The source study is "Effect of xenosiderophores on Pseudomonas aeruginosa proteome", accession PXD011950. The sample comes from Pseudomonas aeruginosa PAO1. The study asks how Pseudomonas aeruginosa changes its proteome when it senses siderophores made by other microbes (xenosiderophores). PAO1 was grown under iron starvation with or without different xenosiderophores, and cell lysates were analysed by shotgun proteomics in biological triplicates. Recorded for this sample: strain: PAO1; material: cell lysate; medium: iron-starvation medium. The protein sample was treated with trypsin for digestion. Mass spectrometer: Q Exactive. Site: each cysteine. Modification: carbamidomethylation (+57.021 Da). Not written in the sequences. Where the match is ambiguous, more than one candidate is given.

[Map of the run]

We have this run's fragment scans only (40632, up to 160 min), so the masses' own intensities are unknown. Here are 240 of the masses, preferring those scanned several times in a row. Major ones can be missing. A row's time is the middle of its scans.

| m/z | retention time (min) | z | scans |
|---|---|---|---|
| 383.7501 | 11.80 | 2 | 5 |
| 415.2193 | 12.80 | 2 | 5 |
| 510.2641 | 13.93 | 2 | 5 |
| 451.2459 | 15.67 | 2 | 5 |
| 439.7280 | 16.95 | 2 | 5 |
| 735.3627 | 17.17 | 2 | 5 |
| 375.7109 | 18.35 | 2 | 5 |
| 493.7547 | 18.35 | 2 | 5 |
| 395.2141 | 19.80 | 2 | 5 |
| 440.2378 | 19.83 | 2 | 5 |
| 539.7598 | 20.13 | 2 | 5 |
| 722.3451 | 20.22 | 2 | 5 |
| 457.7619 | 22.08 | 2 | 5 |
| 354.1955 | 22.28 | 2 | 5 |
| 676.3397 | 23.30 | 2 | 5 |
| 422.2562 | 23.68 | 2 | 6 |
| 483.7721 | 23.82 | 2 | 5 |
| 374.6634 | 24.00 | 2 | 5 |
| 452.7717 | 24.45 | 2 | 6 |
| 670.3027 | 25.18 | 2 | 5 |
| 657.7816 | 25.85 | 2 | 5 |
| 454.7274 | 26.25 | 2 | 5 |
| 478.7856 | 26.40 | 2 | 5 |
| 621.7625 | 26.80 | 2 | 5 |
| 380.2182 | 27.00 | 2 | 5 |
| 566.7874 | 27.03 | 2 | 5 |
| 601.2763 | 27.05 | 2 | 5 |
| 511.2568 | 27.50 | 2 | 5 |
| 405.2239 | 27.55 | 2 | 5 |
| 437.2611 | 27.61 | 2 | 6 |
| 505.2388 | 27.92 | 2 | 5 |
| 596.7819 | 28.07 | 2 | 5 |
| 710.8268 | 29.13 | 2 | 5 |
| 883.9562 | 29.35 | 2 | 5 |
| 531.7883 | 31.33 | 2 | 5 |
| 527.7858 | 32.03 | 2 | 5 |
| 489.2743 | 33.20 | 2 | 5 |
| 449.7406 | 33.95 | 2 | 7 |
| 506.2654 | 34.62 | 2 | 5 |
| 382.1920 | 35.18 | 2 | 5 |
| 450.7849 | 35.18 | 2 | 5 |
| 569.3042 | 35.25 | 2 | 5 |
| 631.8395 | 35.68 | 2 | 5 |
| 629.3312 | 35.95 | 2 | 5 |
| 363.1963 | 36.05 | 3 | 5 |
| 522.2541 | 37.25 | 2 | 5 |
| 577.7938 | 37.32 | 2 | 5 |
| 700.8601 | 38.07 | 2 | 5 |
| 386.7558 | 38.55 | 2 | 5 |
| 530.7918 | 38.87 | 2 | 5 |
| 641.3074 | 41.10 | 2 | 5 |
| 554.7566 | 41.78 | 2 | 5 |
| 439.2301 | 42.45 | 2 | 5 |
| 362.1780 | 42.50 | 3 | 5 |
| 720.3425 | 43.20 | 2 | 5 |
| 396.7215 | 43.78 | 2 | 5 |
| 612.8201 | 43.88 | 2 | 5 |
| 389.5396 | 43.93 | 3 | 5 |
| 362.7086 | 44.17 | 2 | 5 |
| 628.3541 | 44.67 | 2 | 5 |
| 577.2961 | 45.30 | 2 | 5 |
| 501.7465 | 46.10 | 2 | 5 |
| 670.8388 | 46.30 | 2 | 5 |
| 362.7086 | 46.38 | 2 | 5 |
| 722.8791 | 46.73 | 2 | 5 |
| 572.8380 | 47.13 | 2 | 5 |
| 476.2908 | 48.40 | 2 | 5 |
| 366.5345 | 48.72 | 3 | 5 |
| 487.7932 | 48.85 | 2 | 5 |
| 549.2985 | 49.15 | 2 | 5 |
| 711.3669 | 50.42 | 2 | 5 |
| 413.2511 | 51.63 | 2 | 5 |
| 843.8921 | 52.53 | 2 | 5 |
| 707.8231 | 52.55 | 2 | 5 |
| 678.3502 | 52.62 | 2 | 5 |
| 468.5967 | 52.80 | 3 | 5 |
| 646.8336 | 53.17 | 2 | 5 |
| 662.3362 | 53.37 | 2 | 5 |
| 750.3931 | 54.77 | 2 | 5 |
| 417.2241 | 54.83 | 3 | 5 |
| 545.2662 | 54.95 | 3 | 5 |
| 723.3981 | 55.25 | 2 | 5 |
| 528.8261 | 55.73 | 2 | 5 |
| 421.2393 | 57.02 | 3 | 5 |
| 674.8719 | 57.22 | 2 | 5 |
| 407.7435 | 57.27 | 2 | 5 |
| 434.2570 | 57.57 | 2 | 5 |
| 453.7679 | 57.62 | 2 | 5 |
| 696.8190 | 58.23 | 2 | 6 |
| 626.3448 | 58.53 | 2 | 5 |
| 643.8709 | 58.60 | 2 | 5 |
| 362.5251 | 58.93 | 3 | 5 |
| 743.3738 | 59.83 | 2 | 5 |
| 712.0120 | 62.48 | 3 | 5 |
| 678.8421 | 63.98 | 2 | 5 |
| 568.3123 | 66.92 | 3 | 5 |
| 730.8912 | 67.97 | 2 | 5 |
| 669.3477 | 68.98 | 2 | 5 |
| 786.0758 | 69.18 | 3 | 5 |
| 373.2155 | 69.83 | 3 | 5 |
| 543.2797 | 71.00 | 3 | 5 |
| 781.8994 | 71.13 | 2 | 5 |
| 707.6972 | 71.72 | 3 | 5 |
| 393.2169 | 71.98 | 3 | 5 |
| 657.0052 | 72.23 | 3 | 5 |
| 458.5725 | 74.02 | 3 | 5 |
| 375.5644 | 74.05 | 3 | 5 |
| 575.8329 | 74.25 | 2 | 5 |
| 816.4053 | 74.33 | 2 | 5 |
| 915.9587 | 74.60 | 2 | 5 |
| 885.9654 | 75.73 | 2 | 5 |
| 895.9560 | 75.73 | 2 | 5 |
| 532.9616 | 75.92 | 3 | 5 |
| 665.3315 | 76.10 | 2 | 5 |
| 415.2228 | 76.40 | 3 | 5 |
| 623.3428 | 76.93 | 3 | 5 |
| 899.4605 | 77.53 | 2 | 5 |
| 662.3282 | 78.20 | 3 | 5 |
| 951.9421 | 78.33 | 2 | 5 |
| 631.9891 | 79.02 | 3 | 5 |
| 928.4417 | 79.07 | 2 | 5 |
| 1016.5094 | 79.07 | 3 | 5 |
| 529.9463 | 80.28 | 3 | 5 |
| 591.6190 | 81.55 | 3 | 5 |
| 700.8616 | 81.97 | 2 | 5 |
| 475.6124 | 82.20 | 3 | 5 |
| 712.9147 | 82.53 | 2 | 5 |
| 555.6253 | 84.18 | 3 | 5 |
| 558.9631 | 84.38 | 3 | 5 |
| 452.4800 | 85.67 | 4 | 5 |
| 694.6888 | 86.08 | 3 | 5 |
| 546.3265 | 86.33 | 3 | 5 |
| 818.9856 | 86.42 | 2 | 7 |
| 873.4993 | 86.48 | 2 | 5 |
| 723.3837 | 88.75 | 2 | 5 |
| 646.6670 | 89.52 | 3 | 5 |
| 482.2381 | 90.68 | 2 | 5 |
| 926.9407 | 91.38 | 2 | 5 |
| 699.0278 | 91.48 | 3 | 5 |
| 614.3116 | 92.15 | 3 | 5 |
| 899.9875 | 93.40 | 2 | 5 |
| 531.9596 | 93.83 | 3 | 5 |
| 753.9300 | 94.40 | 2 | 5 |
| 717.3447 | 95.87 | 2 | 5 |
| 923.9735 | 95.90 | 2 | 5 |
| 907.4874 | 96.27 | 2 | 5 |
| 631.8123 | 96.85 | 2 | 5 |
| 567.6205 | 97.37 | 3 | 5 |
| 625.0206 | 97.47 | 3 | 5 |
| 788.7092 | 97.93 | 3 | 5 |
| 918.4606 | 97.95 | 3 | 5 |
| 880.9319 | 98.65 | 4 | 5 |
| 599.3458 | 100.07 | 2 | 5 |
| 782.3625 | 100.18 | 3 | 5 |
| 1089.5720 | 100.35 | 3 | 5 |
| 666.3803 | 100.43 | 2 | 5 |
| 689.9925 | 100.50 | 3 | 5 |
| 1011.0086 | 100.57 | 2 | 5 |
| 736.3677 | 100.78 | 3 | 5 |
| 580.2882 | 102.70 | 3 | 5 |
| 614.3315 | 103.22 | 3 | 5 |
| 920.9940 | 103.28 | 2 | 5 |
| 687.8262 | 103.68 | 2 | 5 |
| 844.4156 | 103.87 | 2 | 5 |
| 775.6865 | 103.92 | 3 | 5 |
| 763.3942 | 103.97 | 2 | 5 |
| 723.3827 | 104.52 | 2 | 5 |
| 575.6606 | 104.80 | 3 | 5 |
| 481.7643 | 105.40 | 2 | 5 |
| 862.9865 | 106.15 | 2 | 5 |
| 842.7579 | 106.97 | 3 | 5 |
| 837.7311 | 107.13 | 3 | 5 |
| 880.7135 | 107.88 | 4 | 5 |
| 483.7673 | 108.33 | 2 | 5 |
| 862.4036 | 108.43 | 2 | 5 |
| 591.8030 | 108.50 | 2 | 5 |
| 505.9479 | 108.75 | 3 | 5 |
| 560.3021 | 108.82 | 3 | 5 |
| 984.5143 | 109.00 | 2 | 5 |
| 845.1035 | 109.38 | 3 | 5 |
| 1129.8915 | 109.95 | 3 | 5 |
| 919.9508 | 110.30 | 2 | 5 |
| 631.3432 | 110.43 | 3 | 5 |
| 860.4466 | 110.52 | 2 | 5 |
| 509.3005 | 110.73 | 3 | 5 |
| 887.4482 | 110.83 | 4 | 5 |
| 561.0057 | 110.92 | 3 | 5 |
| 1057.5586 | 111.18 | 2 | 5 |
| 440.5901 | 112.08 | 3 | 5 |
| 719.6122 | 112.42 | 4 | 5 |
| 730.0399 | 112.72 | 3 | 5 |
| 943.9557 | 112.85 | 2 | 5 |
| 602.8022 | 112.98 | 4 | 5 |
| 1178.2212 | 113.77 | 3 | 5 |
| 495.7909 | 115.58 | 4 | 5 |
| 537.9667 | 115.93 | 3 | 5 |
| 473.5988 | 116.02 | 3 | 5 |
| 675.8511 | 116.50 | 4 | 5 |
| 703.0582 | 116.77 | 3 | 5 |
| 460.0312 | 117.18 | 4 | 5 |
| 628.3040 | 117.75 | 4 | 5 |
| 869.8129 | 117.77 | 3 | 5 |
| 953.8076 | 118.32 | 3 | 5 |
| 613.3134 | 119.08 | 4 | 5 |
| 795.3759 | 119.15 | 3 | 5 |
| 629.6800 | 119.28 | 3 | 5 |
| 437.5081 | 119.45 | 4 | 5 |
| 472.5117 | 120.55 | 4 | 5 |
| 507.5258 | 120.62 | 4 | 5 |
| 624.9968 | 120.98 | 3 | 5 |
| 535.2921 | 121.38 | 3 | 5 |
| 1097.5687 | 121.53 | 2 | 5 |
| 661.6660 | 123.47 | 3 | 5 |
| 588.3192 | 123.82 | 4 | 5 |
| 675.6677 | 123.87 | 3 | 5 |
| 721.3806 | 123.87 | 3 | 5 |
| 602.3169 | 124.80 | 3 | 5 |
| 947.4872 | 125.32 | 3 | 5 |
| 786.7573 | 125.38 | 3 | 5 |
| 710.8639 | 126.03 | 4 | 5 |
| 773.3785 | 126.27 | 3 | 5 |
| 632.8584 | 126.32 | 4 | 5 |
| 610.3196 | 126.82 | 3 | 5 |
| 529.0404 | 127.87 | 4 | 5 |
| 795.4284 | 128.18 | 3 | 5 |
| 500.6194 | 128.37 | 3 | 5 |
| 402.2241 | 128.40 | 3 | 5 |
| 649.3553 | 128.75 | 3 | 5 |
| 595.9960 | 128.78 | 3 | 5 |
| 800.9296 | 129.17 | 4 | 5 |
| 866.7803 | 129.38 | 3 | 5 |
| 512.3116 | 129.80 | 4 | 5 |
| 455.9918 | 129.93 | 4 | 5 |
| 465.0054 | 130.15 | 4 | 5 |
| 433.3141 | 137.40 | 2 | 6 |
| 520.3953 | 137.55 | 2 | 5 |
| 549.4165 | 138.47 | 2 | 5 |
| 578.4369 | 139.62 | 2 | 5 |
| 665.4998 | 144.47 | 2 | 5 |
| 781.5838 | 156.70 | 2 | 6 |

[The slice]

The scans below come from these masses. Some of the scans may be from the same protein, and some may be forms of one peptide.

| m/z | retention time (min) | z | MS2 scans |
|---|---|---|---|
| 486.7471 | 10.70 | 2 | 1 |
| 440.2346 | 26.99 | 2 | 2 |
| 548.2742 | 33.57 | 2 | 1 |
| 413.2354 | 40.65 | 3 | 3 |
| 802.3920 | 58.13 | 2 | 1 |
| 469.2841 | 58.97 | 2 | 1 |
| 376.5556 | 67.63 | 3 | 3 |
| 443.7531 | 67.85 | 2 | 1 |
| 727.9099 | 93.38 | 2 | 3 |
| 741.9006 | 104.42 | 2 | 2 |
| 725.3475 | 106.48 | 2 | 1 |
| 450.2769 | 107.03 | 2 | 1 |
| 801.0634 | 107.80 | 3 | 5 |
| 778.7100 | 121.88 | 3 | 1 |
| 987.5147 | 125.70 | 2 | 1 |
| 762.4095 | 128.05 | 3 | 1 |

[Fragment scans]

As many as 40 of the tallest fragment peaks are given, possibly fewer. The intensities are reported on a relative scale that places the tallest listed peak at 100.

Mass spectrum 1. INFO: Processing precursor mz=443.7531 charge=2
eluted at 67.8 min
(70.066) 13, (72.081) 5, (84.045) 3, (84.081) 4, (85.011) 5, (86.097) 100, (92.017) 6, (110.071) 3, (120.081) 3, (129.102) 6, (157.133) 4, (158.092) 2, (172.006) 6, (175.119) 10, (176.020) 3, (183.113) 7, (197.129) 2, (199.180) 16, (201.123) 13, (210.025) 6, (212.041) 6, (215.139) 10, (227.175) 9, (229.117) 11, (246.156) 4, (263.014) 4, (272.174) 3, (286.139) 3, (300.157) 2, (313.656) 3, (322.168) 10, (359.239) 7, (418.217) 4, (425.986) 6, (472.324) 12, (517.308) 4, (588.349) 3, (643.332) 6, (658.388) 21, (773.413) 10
First choice: LDGELLAR
Confidence in the match: near certain
Runners-up: none
Protein: AMB antimetabolite synthetase AmbE (ambE, Q9I1H3)
Fragment annotation: {"immonium E-H2O": 84.045, "immonium L/I": 86.097, "y1-NH3": 158.092, "y1": 175.119, "internal LL-CO": 199.180, "a2": 201.123, "internal LL": 227.175, "b2": 229.117, "y2": 246.156, "b3": 286.139, "internal GEL": 300.157, "y3": 359.239, "y4": 472.324, "y6": 658.388, "y7": 773.413}

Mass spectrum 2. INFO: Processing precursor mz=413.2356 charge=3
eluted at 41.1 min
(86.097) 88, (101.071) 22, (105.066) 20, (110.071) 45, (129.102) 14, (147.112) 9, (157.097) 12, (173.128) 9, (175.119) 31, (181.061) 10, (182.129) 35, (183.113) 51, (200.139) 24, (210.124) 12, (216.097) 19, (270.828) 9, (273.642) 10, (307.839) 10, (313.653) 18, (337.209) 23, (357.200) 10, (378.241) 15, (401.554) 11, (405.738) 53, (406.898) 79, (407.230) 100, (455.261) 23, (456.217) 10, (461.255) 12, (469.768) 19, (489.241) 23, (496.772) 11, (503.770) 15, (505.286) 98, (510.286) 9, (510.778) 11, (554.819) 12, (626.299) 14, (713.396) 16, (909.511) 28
First choice: QVAQHASALRR picked at isotope +1
Confidence in the match: likely
Runners-up: none
Protein: Pyochelin synthetase PchF (pchF, Q9HWG4), if the peptide is right
Fragment annotation: {"immonium L/I": 86.097, "a1": 101.071, "immonium H": 110.071, "y1": 175.119, "a2": 200.139, "b2-H2O": 210.124, "b5-H2O++": 273.642, "y6++": 337.209, "y7++": 405.738, "p-H2O+++": 406.898, "p-NH3+++": 407.230, "y8-NH3++": 461.255, "y8++": 469.768, "y9-NH3++": 496.772, "y9++": 505.286, "y10++": 554.819}

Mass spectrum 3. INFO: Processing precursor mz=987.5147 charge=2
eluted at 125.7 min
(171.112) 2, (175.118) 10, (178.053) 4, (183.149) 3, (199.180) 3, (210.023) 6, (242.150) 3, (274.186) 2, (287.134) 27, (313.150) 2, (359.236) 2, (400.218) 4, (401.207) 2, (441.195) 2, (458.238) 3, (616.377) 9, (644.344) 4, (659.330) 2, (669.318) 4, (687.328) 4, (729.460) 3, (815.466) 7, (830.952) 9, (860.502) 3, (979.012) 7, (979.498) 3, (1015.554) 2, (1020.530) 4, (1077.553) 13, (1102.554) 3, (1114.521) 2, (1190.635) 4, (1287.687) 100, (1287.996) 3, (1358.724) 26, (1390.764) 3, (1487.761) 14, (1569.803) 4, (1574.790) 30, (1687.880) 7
First choice: TGQISEAPLGCMLGSLLAR
Confidence in the match: near certain
Runners-up: none
Protein: High frequency lysogenization protein HflD homolog (hflD, Q9I0L1)
Fragment annotation: {"internal LG": 171.112, "y1": 175.118, "internal QI": 242.150, "b3": 287.134, "y3": 359.236, "b4": 400.218, "y6": 616.377, "y12++": 644.344, "a7": 659.330, "b7-H2O": 669.318, "b7": 687.328, "y7": 729.460, "y8": 860.502, "y9": 1020.530, "y10": 1077.553, "b11": 1114.521, "y11": 1190.635, "y12": 1287.687, "y13": 1358.724, "y14": 1487.761, "y15": 1574.790, "y16": 1687.880}

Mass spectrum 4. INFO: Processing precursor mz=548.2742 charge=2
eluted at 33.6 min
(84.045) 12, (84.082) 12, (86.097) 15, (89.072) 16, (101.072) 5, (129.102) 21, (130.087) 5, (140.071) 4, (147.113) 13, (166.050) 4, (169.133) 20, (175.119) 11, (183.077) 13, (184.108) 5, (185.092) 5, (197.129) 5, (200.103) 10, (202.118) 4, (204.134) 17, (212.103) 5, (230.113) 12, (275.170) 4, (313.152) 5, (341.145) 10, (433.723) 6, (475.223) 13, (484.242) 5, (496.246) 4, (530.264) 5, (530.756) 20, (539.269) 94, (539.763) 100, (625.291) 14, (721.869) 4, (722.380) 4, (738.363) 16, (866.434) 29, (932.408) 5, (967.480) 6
First choice: no confident match

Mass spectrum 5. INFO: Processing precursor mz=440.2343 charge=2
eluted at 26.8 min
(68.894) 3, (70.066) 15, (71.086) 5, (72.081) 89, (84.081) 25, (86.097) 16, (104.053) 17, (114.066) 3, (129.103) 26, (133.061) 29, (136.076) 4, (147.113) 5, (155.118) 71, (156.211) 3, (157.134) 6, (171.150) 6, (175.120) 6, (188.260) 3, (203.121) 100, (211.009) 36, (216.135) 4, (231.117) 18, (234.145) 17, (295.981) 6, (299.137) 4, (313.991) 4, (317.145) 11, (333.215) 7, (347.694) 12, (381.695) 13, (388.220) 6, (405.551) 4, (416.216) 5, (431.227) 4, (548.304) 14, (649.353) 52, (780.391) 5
First choice: VMTGSAVSK
Confidence in the match: near certain
Runners-up: none
Protein: NADH dehydrogenase (ndh, Q9HVN9)
Fragment annotation: {"immonium V": 72.081, "immonium K-NH3": 84.081, "immonium M": 104.053, "y1-H2O": 129.103, "y1": 147.113, "a2": 203.121, "y2-H2O": 216.135, "b2": 231.117, "y2": 234.145, "internal TGSA": 317.145, "y3": 333.215, "y8-H2O++": 381.695, "p-H2O++": 431.227, "y6": 548.304, "y7": 649.353, "y8": 780.391}

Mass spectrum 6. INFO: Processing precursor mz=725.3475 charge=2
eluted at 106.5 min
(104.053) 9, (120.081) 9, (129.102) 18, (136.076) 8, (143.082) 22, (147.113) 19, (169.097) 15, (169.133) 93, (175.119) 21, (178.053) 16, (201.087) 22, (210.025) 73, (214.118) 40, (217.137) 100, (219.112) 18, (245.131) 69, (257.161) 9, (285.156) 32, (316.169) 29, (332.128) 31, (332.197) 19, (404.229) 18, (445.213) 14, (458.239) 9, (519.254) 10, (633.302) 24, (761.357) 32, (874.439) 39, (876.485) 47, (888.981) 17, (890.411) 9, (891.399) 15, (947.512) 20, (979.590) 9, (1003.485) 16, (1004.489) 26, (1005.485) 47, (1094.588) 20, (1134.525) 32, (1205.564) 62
First choice: LMAEMLQNDWAK
Confidence in the match: near certain
Runners-up: none
Protein: Di/tripeptide-binding protein 1 (dppA1, A0A0H2ZGV2)
Fragment annotation: {"immonium M": 104.053, "y1-H2O": 129.102, "y1": 147.113, "internal AE": 201.087, "a2": 217.137, "b2": 245.131, "b3": 316.169, "internal MAE": 332.128, "y3": 404.229, "b4": 445.213, "y4": 519.254, "y5": 633.302, "y6": 761.357, "y7": 874.439, "y8": 1005.485, "y9": 1134.525, "y10": 1205.564}

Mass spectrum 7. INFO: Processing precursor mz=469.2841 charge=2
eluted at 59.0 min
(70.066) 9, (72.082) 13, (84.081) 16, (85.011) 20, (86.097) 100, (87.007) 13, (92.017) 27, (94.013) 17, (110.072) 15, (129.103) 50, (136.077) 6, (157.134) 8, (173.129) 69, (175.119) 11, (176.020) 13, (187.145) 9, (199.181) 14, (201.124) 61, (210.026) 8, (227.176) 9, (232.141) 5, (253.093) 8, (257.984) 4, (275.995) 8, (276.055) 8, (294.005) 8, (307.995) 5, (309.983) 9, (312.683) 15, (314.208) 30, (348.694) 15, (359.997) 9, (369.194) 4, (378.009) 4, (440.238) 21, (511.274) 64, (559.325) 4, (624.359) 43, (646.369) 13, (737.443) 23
First choice: SLLLAAHGR
Confidence in the match: near certain
Runners-up: none
Protein: AMB antimetabolite synthetase AmbE (ambE, Q9I1H3)
Fragment annotation: {"immonium L/I": 86.097, "immonium H": 110.072, "a2": 173.129, "y1": 175.119, "internal LL-CO": 199.181, "b2": 201.124, "internal LL": 227.176, "y2": 232.141, "y6++": 312.683, "b3": 314.208, "y4": 440.238, "y5": 511.274, "y6": 624.359, "y7": 737.443}

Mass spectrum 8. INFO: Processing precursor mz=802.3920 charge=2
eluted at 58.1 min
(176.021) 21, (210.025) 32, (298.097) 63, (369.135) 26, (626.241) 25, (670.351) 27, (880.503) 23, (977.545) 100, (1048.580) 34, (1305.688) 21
First choice: CHAADAPPLPPATER picked at isotope +1
Confidence in the match: very likely
Runners-up: none
Protein: AMB antimetabolite synthetase AmbE (ambE, Q9I1H3)
Fragment annotation: {"b2": 298.097, "b3": 369.135, "b6": 626.241, "y6": 670.351, "y8": 880.503, "y9": 977.545, "y10": 1048.580, "y13": 1305.688}

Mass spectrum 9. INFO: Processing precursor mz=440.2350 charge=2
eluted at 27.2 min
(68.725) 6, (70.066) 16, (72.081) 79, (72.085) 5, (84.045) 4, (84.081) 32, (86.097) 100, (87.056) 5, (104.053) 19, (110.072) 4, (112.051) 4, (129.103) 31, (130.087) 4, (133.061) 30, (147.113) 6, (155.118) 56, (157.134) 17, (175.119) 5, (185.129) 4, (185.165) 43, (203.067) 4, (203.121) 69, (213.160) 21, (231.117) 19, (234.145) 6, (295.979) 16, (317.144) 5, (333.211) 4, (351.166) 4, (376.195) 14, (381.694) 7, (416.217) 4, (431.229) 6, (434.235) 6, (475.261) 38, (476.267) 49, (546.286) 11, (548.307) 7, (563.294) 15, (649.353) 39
The same precursor as scan 5 and at about the same time. The peaks in common include scan 5's b2, y1, y2, y3, y6 and y7.
First choice: VMTGSAVSK
Confidence in the match: near certain
Runners-up: none
Protein: NADH dehydrogenase (ndh, Q9HVN9)
Fragment annotation: {"immonium V": 72.081, "immonium K-NH3": 84.081, "immonium M": 104.053, "y1-H2O": 129.103, "y1-NH3": 130.087, "y1": 147.113, "a2": 203.121, "b2": 231.117, "y2": 234.145, "internal TGSA": 317.144, "y3": 333.211, "y8-H2O++": 381.694, "p-H2O++": 431.229, "y6": 548.307, "y7": 649.353}

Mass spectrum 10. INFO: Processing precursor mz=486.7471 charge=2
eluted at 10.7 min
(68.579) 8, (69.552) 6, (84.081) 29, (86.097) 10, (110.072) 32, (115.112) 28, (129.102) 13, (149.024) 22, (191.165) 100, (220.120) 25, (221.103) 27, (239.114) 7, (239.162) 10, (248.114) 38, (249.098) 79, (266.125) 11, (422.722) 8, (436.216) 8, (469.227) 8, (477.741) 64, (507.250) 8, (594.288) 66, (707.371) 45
First choice: QHISASSSR
Confidence in the match: near certain
Runners-up: none
Protein: Bacteriophytochrome (bphP, Q9HWR3)
Fragment annotation: {"immonium L/I": 86.097, "immonium H": 110.072, "b2-H2O": 248.114, "b2-NH3": 249.098, "b2": 266.125, "y8++": 422.722, "y4": 436.216, "p-H2O++": 477.741, "y5": 507.250, "y6": 594.288, "y7": 707.371}

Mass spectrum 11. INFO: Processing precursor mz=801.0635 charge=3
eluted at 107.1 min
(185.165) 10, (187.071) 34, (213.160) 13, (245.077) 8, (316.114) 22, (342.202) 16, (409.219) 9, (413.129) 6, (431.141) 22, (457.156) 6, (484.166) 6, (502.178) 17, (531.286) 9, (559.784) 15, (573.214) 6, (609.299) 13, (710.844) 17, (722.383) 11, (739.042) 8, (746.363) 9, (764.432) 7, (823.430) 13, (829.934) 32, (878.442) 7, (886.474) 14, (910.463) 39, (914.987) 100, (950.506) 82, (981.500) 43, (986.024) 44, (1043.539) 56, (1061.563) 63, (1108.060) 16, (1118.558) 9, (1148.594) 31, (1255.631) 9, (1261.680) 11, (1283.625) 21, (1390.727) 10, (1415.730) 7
First choice: unidentified

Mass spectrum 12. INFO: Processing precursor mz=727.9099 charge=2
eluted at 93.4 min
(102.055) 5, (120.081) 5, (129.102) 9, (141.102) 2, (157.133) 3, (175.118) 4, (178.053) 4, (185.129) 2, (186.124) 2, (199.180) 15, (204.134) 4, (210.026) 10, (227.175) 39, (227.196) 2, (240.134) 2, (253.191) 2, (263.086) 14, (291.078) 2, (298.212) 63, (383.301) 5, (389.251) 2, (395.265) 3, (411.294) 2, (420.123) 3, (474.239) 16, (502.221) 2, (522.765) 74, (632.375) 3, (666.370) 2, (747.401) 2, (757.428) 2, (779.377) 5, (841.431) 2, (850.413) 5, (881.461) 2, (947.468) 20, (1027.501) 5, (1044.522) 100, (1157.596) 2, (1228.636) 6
First choice: LIALPPAGGNAGTFR
Confidence in the match: near certain
Runners-up: none
Protein: AMB antimetabolite synthetase AmbE (ambE, Q9I1H3)
Fragment annotation: {"immonium F": 120.081, "internal IA-CO": 157.133, "y1": 175.118, "internal IA": 185.129, "a2": 199.180, "b2": 227.175, "b3": 298.212, "a4": 383.301, "internal IALP": 395.265, "b4": 411.294, "y10++": 474.239, "y11++": 522.765, "y8": 779.377, "y9": 850.413, "y10": 947.468, "y11-NH3": 1027.501, "y11": 1044.522, "y12": 1157.596, "y13": 1228.636}

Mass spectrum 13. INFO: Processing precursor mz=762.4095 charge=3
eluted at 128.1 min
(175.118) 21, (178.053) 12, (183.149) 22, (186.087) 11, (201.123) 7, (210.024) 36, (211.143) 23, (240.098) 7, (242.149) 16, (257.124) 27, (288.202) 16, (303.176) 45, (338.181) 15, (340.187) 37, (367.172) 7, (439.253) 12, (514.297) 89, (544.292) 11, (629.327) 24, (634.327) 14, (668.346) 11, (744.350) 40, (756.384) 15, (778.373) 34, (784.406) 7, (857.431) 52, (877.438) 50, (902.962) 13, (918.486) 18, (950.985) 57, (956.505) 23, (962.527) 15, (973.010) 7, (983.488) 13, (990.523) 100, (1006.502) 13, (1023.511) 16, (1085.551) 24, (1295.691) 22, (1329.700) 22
First choice: TLREYDVLPLEVLDDPELR
Confidence in the match: near certain
Runners-up: none
Protein: AMB antimetabolite synthetase AmbE (ambE, Q9I1H3)
Fragment annotation: {"y1": 175.118, "internal LP-CO": 183.149, "internal LP": 211.143, "y2": 288.202, "internal PLE": 340.187, "internal PLEV": 439.253, "y4": 514.297, "b9++": 544.292, "y5": 629.327, "y6": 744.350, "b6": 778.373, "y7": 857.431, "b7": 877.438, "y8": 956.505, "a8": 962.527, "b8": 990.523, "y9": 1085.551, "y11": 1295.691, "b11": 1329.700}

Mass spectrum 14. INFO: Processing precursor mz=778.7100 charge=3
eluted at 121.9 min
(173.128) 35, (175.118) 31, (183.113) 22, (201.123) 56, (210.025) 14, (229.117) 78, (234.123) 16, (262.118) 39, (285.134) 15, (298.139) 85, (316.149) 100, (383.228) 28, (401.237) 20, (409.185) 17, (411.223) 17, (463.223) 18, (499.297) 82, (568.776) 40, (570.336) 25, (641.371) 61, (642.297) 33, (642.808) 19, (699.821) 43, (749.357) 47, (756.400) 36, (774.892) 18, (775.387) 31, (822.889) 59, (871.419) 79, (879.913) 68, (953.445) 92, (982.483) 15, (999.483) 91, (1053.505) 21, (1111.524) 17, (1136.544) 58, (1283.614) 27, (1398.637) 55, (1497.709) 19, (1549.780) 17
First choice: LDSLFNFVDFHQDDAAPAGVR
Confidence in the match: near certain
Runners-up: none
Protein: AMB antimetabolite synthetase AmbE (ambE, Q9I1H3)
Fragment annotation: {"y1": 175.118, "a2": 201.123, "b2": 229.117, "internal FN-CO": 234.123, "internal FN": 262.118, "internal FH": 285.134, "b3-H2O": 298.139, "b3": 316.149, "internal FNF": 409.185, "b4-H2O": 411.223, "y5": 499.297, "y11++": 568.776, "y6": 570.336, "y7": 641.371, "y13++": 699.821, "y14++": 749.357, "y8": 756.400, "y15++": 822.889, "y9": 871.419, "y16++": 879.913, "y17++": 953.445, "y10": 999.483, "y19++": 1053.505, "y11": 1136.544, "y12": 1283.614, "y13": 1398.637, "y14": 1497.709}

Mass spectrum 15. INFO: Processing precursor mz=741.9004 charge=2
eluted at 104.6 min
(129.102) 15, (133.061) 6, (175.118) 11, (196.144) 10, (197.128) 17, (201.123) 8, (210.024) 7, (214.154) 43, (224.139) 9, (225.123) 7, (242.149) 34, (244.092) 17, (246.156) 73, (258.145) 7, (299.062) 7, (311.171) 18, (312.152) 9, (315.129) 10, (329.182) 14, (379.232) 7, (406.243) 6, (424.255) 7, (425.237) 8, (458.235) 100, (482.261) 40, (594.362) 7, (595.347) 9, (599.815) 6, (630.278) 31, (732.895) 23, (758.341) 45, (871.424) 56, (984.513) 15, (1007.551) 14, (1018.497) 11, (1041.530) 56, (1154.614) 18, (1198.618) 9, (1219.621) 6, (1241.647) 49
First choice: QLSLGLLQGDPDAR
Confidence in the match: near certain
Runners-up: none
Protein: AMB antimetabolite synthetase AmbE (ambE, Q9I1H3)
Fragment annotation: {"y1": 175.118, "internal LS": 201.123, "a2": 214.154, "b2-H2O": 224.139, "b2-NH3": 225.123, "b2": 242.149, "y2": 246.156, "internal SLG": 258.145, "b3-H2O": 311.171, "b3-NH3": 312.152, "b3": 329.182, "b4-H2O": 424.255, "b4-NH3": 425.237, "y4": 458.235, "b5-NH3": 482.261, "b6-H2O": 594.362, "b6-NH3": 595.347, "y6": 630.278, "p-H2O++": 732.895, "y7": 758.341, "y8": 871.424, "y9": 984.513, "b10-H2O": 1007.551, "y10": 1041.530, "y11": 1154.614, "b12-H2O": 1219.621, "y12": 1241.647}

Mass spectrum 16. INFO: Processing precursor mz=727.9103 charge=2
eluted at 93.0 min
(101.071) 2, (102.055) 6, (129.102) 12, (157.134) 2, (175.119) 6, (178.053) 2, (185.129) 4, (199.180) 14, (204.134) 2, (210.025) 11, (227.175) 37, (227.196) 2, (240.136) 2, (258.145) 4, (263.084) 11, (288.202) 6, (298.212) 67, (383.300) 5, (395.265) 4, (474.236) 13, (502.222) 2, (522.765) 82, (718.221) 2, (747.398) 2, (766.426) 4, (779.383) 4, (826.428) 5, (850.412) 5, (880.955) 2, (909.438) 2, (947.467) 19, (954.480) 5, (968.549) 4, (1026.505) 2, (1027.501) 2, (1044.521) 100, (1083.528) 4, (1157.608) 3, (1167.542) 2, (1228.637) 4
Same precursor as scan 12 and at about the same time. Shared peaks include that scan's y8, y9, y10, y10++, y11, y11++, y12 and y13.
First choice: LIALPPAGGNAGTFR
Confidence in the match: near certain
Runners-up: none
Protein: AMB antimetabolite synthetase AmbE (ambE, Q9I1H3)
Fragment annotation: {"internal IA-CO": 157.134, "y1": 175.119, "internal IA": 185.129, "a2": 199.180, "b2": 227.175, "b3": 298.212, "internal IALP": 395.265, "y10++": 474.236, "y11++": 522.765, "y8": 779.383, "y9": 850.412, "y10": 947.467, "y11-H2O": 1026.505, "y11-NH3": 1027.501, "y11": 1044.521, "y12": 1157.608, "y13": 1228.637}

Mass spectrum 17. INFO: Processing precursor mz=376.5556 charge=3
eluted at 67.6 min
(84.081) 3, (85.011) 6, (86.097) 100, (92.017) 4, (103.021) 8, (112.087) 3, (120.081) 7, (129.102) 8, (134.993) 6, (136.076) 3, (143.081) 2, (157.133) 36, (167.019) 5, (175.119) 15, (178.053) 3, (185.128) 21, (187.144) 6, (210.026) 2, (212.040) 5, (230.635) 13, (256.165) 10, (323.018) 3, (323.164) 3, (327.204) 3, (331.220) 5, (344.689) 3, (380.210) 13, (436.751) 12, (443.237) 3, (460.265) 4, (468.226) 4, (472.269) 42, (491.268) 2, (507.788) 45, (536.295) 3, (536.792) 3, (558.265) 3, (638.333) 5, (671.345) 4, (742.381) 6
First choice: LAALALDERR
Confidence in the match: near certain
Runners-up: none
Protein: AMB antimetabolite synthetase AmbE (ambE, Q9I1H3)
Fragment annotation: {"immonium L/I": 86.097, "immonium R-NH3": 112.087, "internal AA": 143.081, "a2": 157.133, "y1": 175.119, "b2": 185.128, "y3++": 230.635, "b3": 256.165, "internal AALA": 327.204, "y2": 331.220, "y5++": 344.689, "y6++": 380.210, "y7++": 436.751, "y3-NH3": 443.237, "y3": 460.265, "y8++": 472.269, "y9++": 507.788, "y4-NH3": 558.265, "y5-NH3": 671.345, "y6-NH3": 742.381}

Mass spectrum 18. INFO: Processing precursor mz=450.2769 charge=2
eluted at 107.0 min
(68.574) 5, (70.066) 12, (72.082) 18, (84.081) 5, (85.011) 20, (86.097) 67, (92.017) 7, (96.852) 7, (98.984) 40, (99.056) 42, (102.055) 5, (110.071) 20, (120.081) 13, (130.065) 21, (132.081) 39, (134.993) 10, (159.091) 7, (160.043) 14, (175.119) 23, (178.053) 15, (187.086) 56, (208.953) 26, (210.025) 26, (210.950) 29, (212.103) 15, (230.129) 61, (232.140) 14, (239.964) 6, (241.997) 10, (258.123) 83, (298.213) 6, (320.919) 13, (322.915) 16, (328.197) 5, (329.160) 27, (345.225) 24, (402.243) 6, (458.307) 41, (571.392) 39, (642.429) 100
First choice: AWAILIGR
Confidence in the match: near certain
Runners-up: none
Protein: AMB antimetabolite synthetase AmbE (ambE, Q9I1H3)
Fragment annotation: {"immonium L/I": 86.097, "immonium W": 159.091, "y1": 175.119, "a2": 230.129, "y2": 232.140, "b2": 258.123, "internal AIL": 298.213, "y3-NH3": 328.197, "b3": 329.160, "y3": 345.225, "y4": 458.307, "y5": 571.392, "y6": 642.429}

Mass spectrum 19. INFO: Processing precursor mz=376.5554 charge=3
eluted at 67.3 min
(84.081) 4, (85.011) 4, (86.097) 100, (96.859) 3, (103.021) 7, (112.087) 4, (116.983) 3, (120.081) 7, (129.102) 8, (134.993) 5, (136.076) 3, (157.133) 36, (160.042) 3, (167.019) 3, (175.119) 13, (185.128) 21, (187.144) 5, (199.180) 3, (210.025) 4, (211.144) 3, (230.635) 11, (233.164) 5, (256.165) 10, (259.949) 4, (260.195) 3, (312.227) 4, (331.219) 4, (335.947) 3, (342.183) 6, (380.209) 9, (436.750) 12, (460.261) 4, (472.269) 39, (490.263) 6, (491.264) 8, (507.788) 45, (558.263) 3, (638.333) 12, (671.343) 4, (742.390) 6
Same precursor as scan 17 and at about the same time. The peaks in common include scan 17's y1, y2, y3, y3++, y6++, y7++, y8++ and y9++.
First choice: LAALALDERR
Confidence in the match: near certain
Runners-up: none
Protein: AMB antimetabolite synthetase AmbE (ambE, Q9I1H3)
Fragment annotation: {"immonium L/I": 86.097, "immonium R-NH3": 112.087, "a2": 157.133, "y1": 175.119, "b2": 185.128, "y3++": 230.635, "b3": 256.165, "y2": 331.219, "y6++": 380.209, "y7++": 436.750, "y3": 460.261, "y8++": 472.269, "y9++": 507.788, "y4-NH3": 558.263, "y5-NH3": 671.343, "y6-NH3": 742.390}

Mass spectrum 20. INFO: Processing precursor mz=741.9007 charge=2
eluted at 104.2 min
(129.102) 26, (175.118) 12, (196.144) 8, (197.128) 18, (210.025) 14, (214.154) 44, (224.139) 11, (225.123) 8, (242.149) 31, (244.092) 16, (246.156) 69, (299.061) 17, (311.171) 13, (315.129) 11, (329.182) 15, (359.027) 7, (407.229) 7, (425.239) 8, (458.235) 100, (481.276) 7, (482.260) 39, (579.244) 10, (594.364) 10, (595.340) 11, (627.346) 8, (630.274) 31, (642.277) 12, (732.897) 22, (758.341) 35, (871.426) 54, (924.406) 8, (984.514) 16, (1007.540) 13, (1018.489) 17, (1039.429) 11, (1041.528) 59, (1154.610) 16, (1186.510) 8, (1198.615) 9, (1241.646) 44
The same precursor as scan 15 and at about the same time. Shared peaks include scan 15's y2, y4, y7, y8, y9, y10, y11 and y12.
First choice: QLSLGLLQGDPDAR
Confidence in the match: near certain
Runners-up: none
Protein: AMB antimetabolite synthetase AmbE (ambE, Q9I1H3)
Fragment annotation: {"y1": 175.118, "a2": 214.154, "b2-H2O": 224.139, "b2-NH3": 225.123, "b2": 242.149, "y2": 246.156, "b3-H2O": 311.171, "b3": 329.182, "b4-NH3": 425.239, "y4": 458.235, "b5-H2O": 481.276, "b5-NH3": 482.260, "b6-H2O": 594.364, "b6-NH3": 595.340, "p-H2O++": 732.897, "y7": 758.341, "y8": 871.426, "y9": 984.514, "b10-H2O": 1007.540, "y10": 1041.528, "y11": 1154.610, "y12": 1241.646}

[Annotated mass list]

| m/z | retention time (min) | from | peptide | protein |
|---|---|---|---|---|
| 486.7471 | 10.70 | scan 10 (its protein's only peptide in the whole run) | QHISASSSR | bphP (rests on one peptide) |
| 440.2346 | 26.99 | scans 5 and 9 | VMTGSAVSK | ndh |
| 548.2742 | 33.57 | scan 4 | not assigned | - |
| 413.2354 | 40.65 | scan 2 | QVAQHASALRR picked at isotope +1 (uncertain) | pchF, if the peptide is right |
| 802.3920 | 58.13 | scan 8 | CHAADAPPLPPATER picked at isotope +1 | ambE |
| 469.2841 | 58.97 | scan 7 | SLLLAAHGR | ambE |
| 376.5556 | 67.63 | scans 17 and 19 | LAALALDERR | ambE |
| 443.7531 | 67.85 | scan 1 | LDGELLAR | ambE |
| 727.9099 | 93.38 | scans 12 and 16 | LIALPPAGGNAGTFR | ambE |
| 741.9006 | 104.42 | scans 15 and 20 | QLSLGLLQGDPDAR | ambE |
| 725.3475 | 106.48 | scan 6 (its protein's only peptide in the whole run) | LMAEMLQNDWAK | dppA1 (rests on one peptide) |
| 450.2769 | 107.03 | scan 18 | AWAILIGR | ambE |
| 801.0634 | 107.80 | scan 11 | not assigned | - |
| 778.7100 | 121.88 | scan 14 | LDSLFNFVDFHQDDAAPAGVR | ambE |
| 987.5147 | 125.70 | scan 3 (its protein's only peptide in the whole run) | TGQISEAPLGCMLGSLLAR | hflD (rests on one peptide) |
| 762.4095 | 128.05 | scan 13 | TLREYDVLPLEVLDDPELR | ambE |

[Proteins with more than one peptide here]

- Scans 1, 7, 8, 12, 13, 14, 15, 16, 17, 18, 19 and 20: 9 peptides of AMB antimetabolite synthetase AmbE (ambE, Q9I1H3). These scans cover residues 1395-1410, 1479-1488, 1606-1614, 1695-1715, 1836-1849, 1855-1869, 1887-1901 and 2010-2028 of its 2124 residues.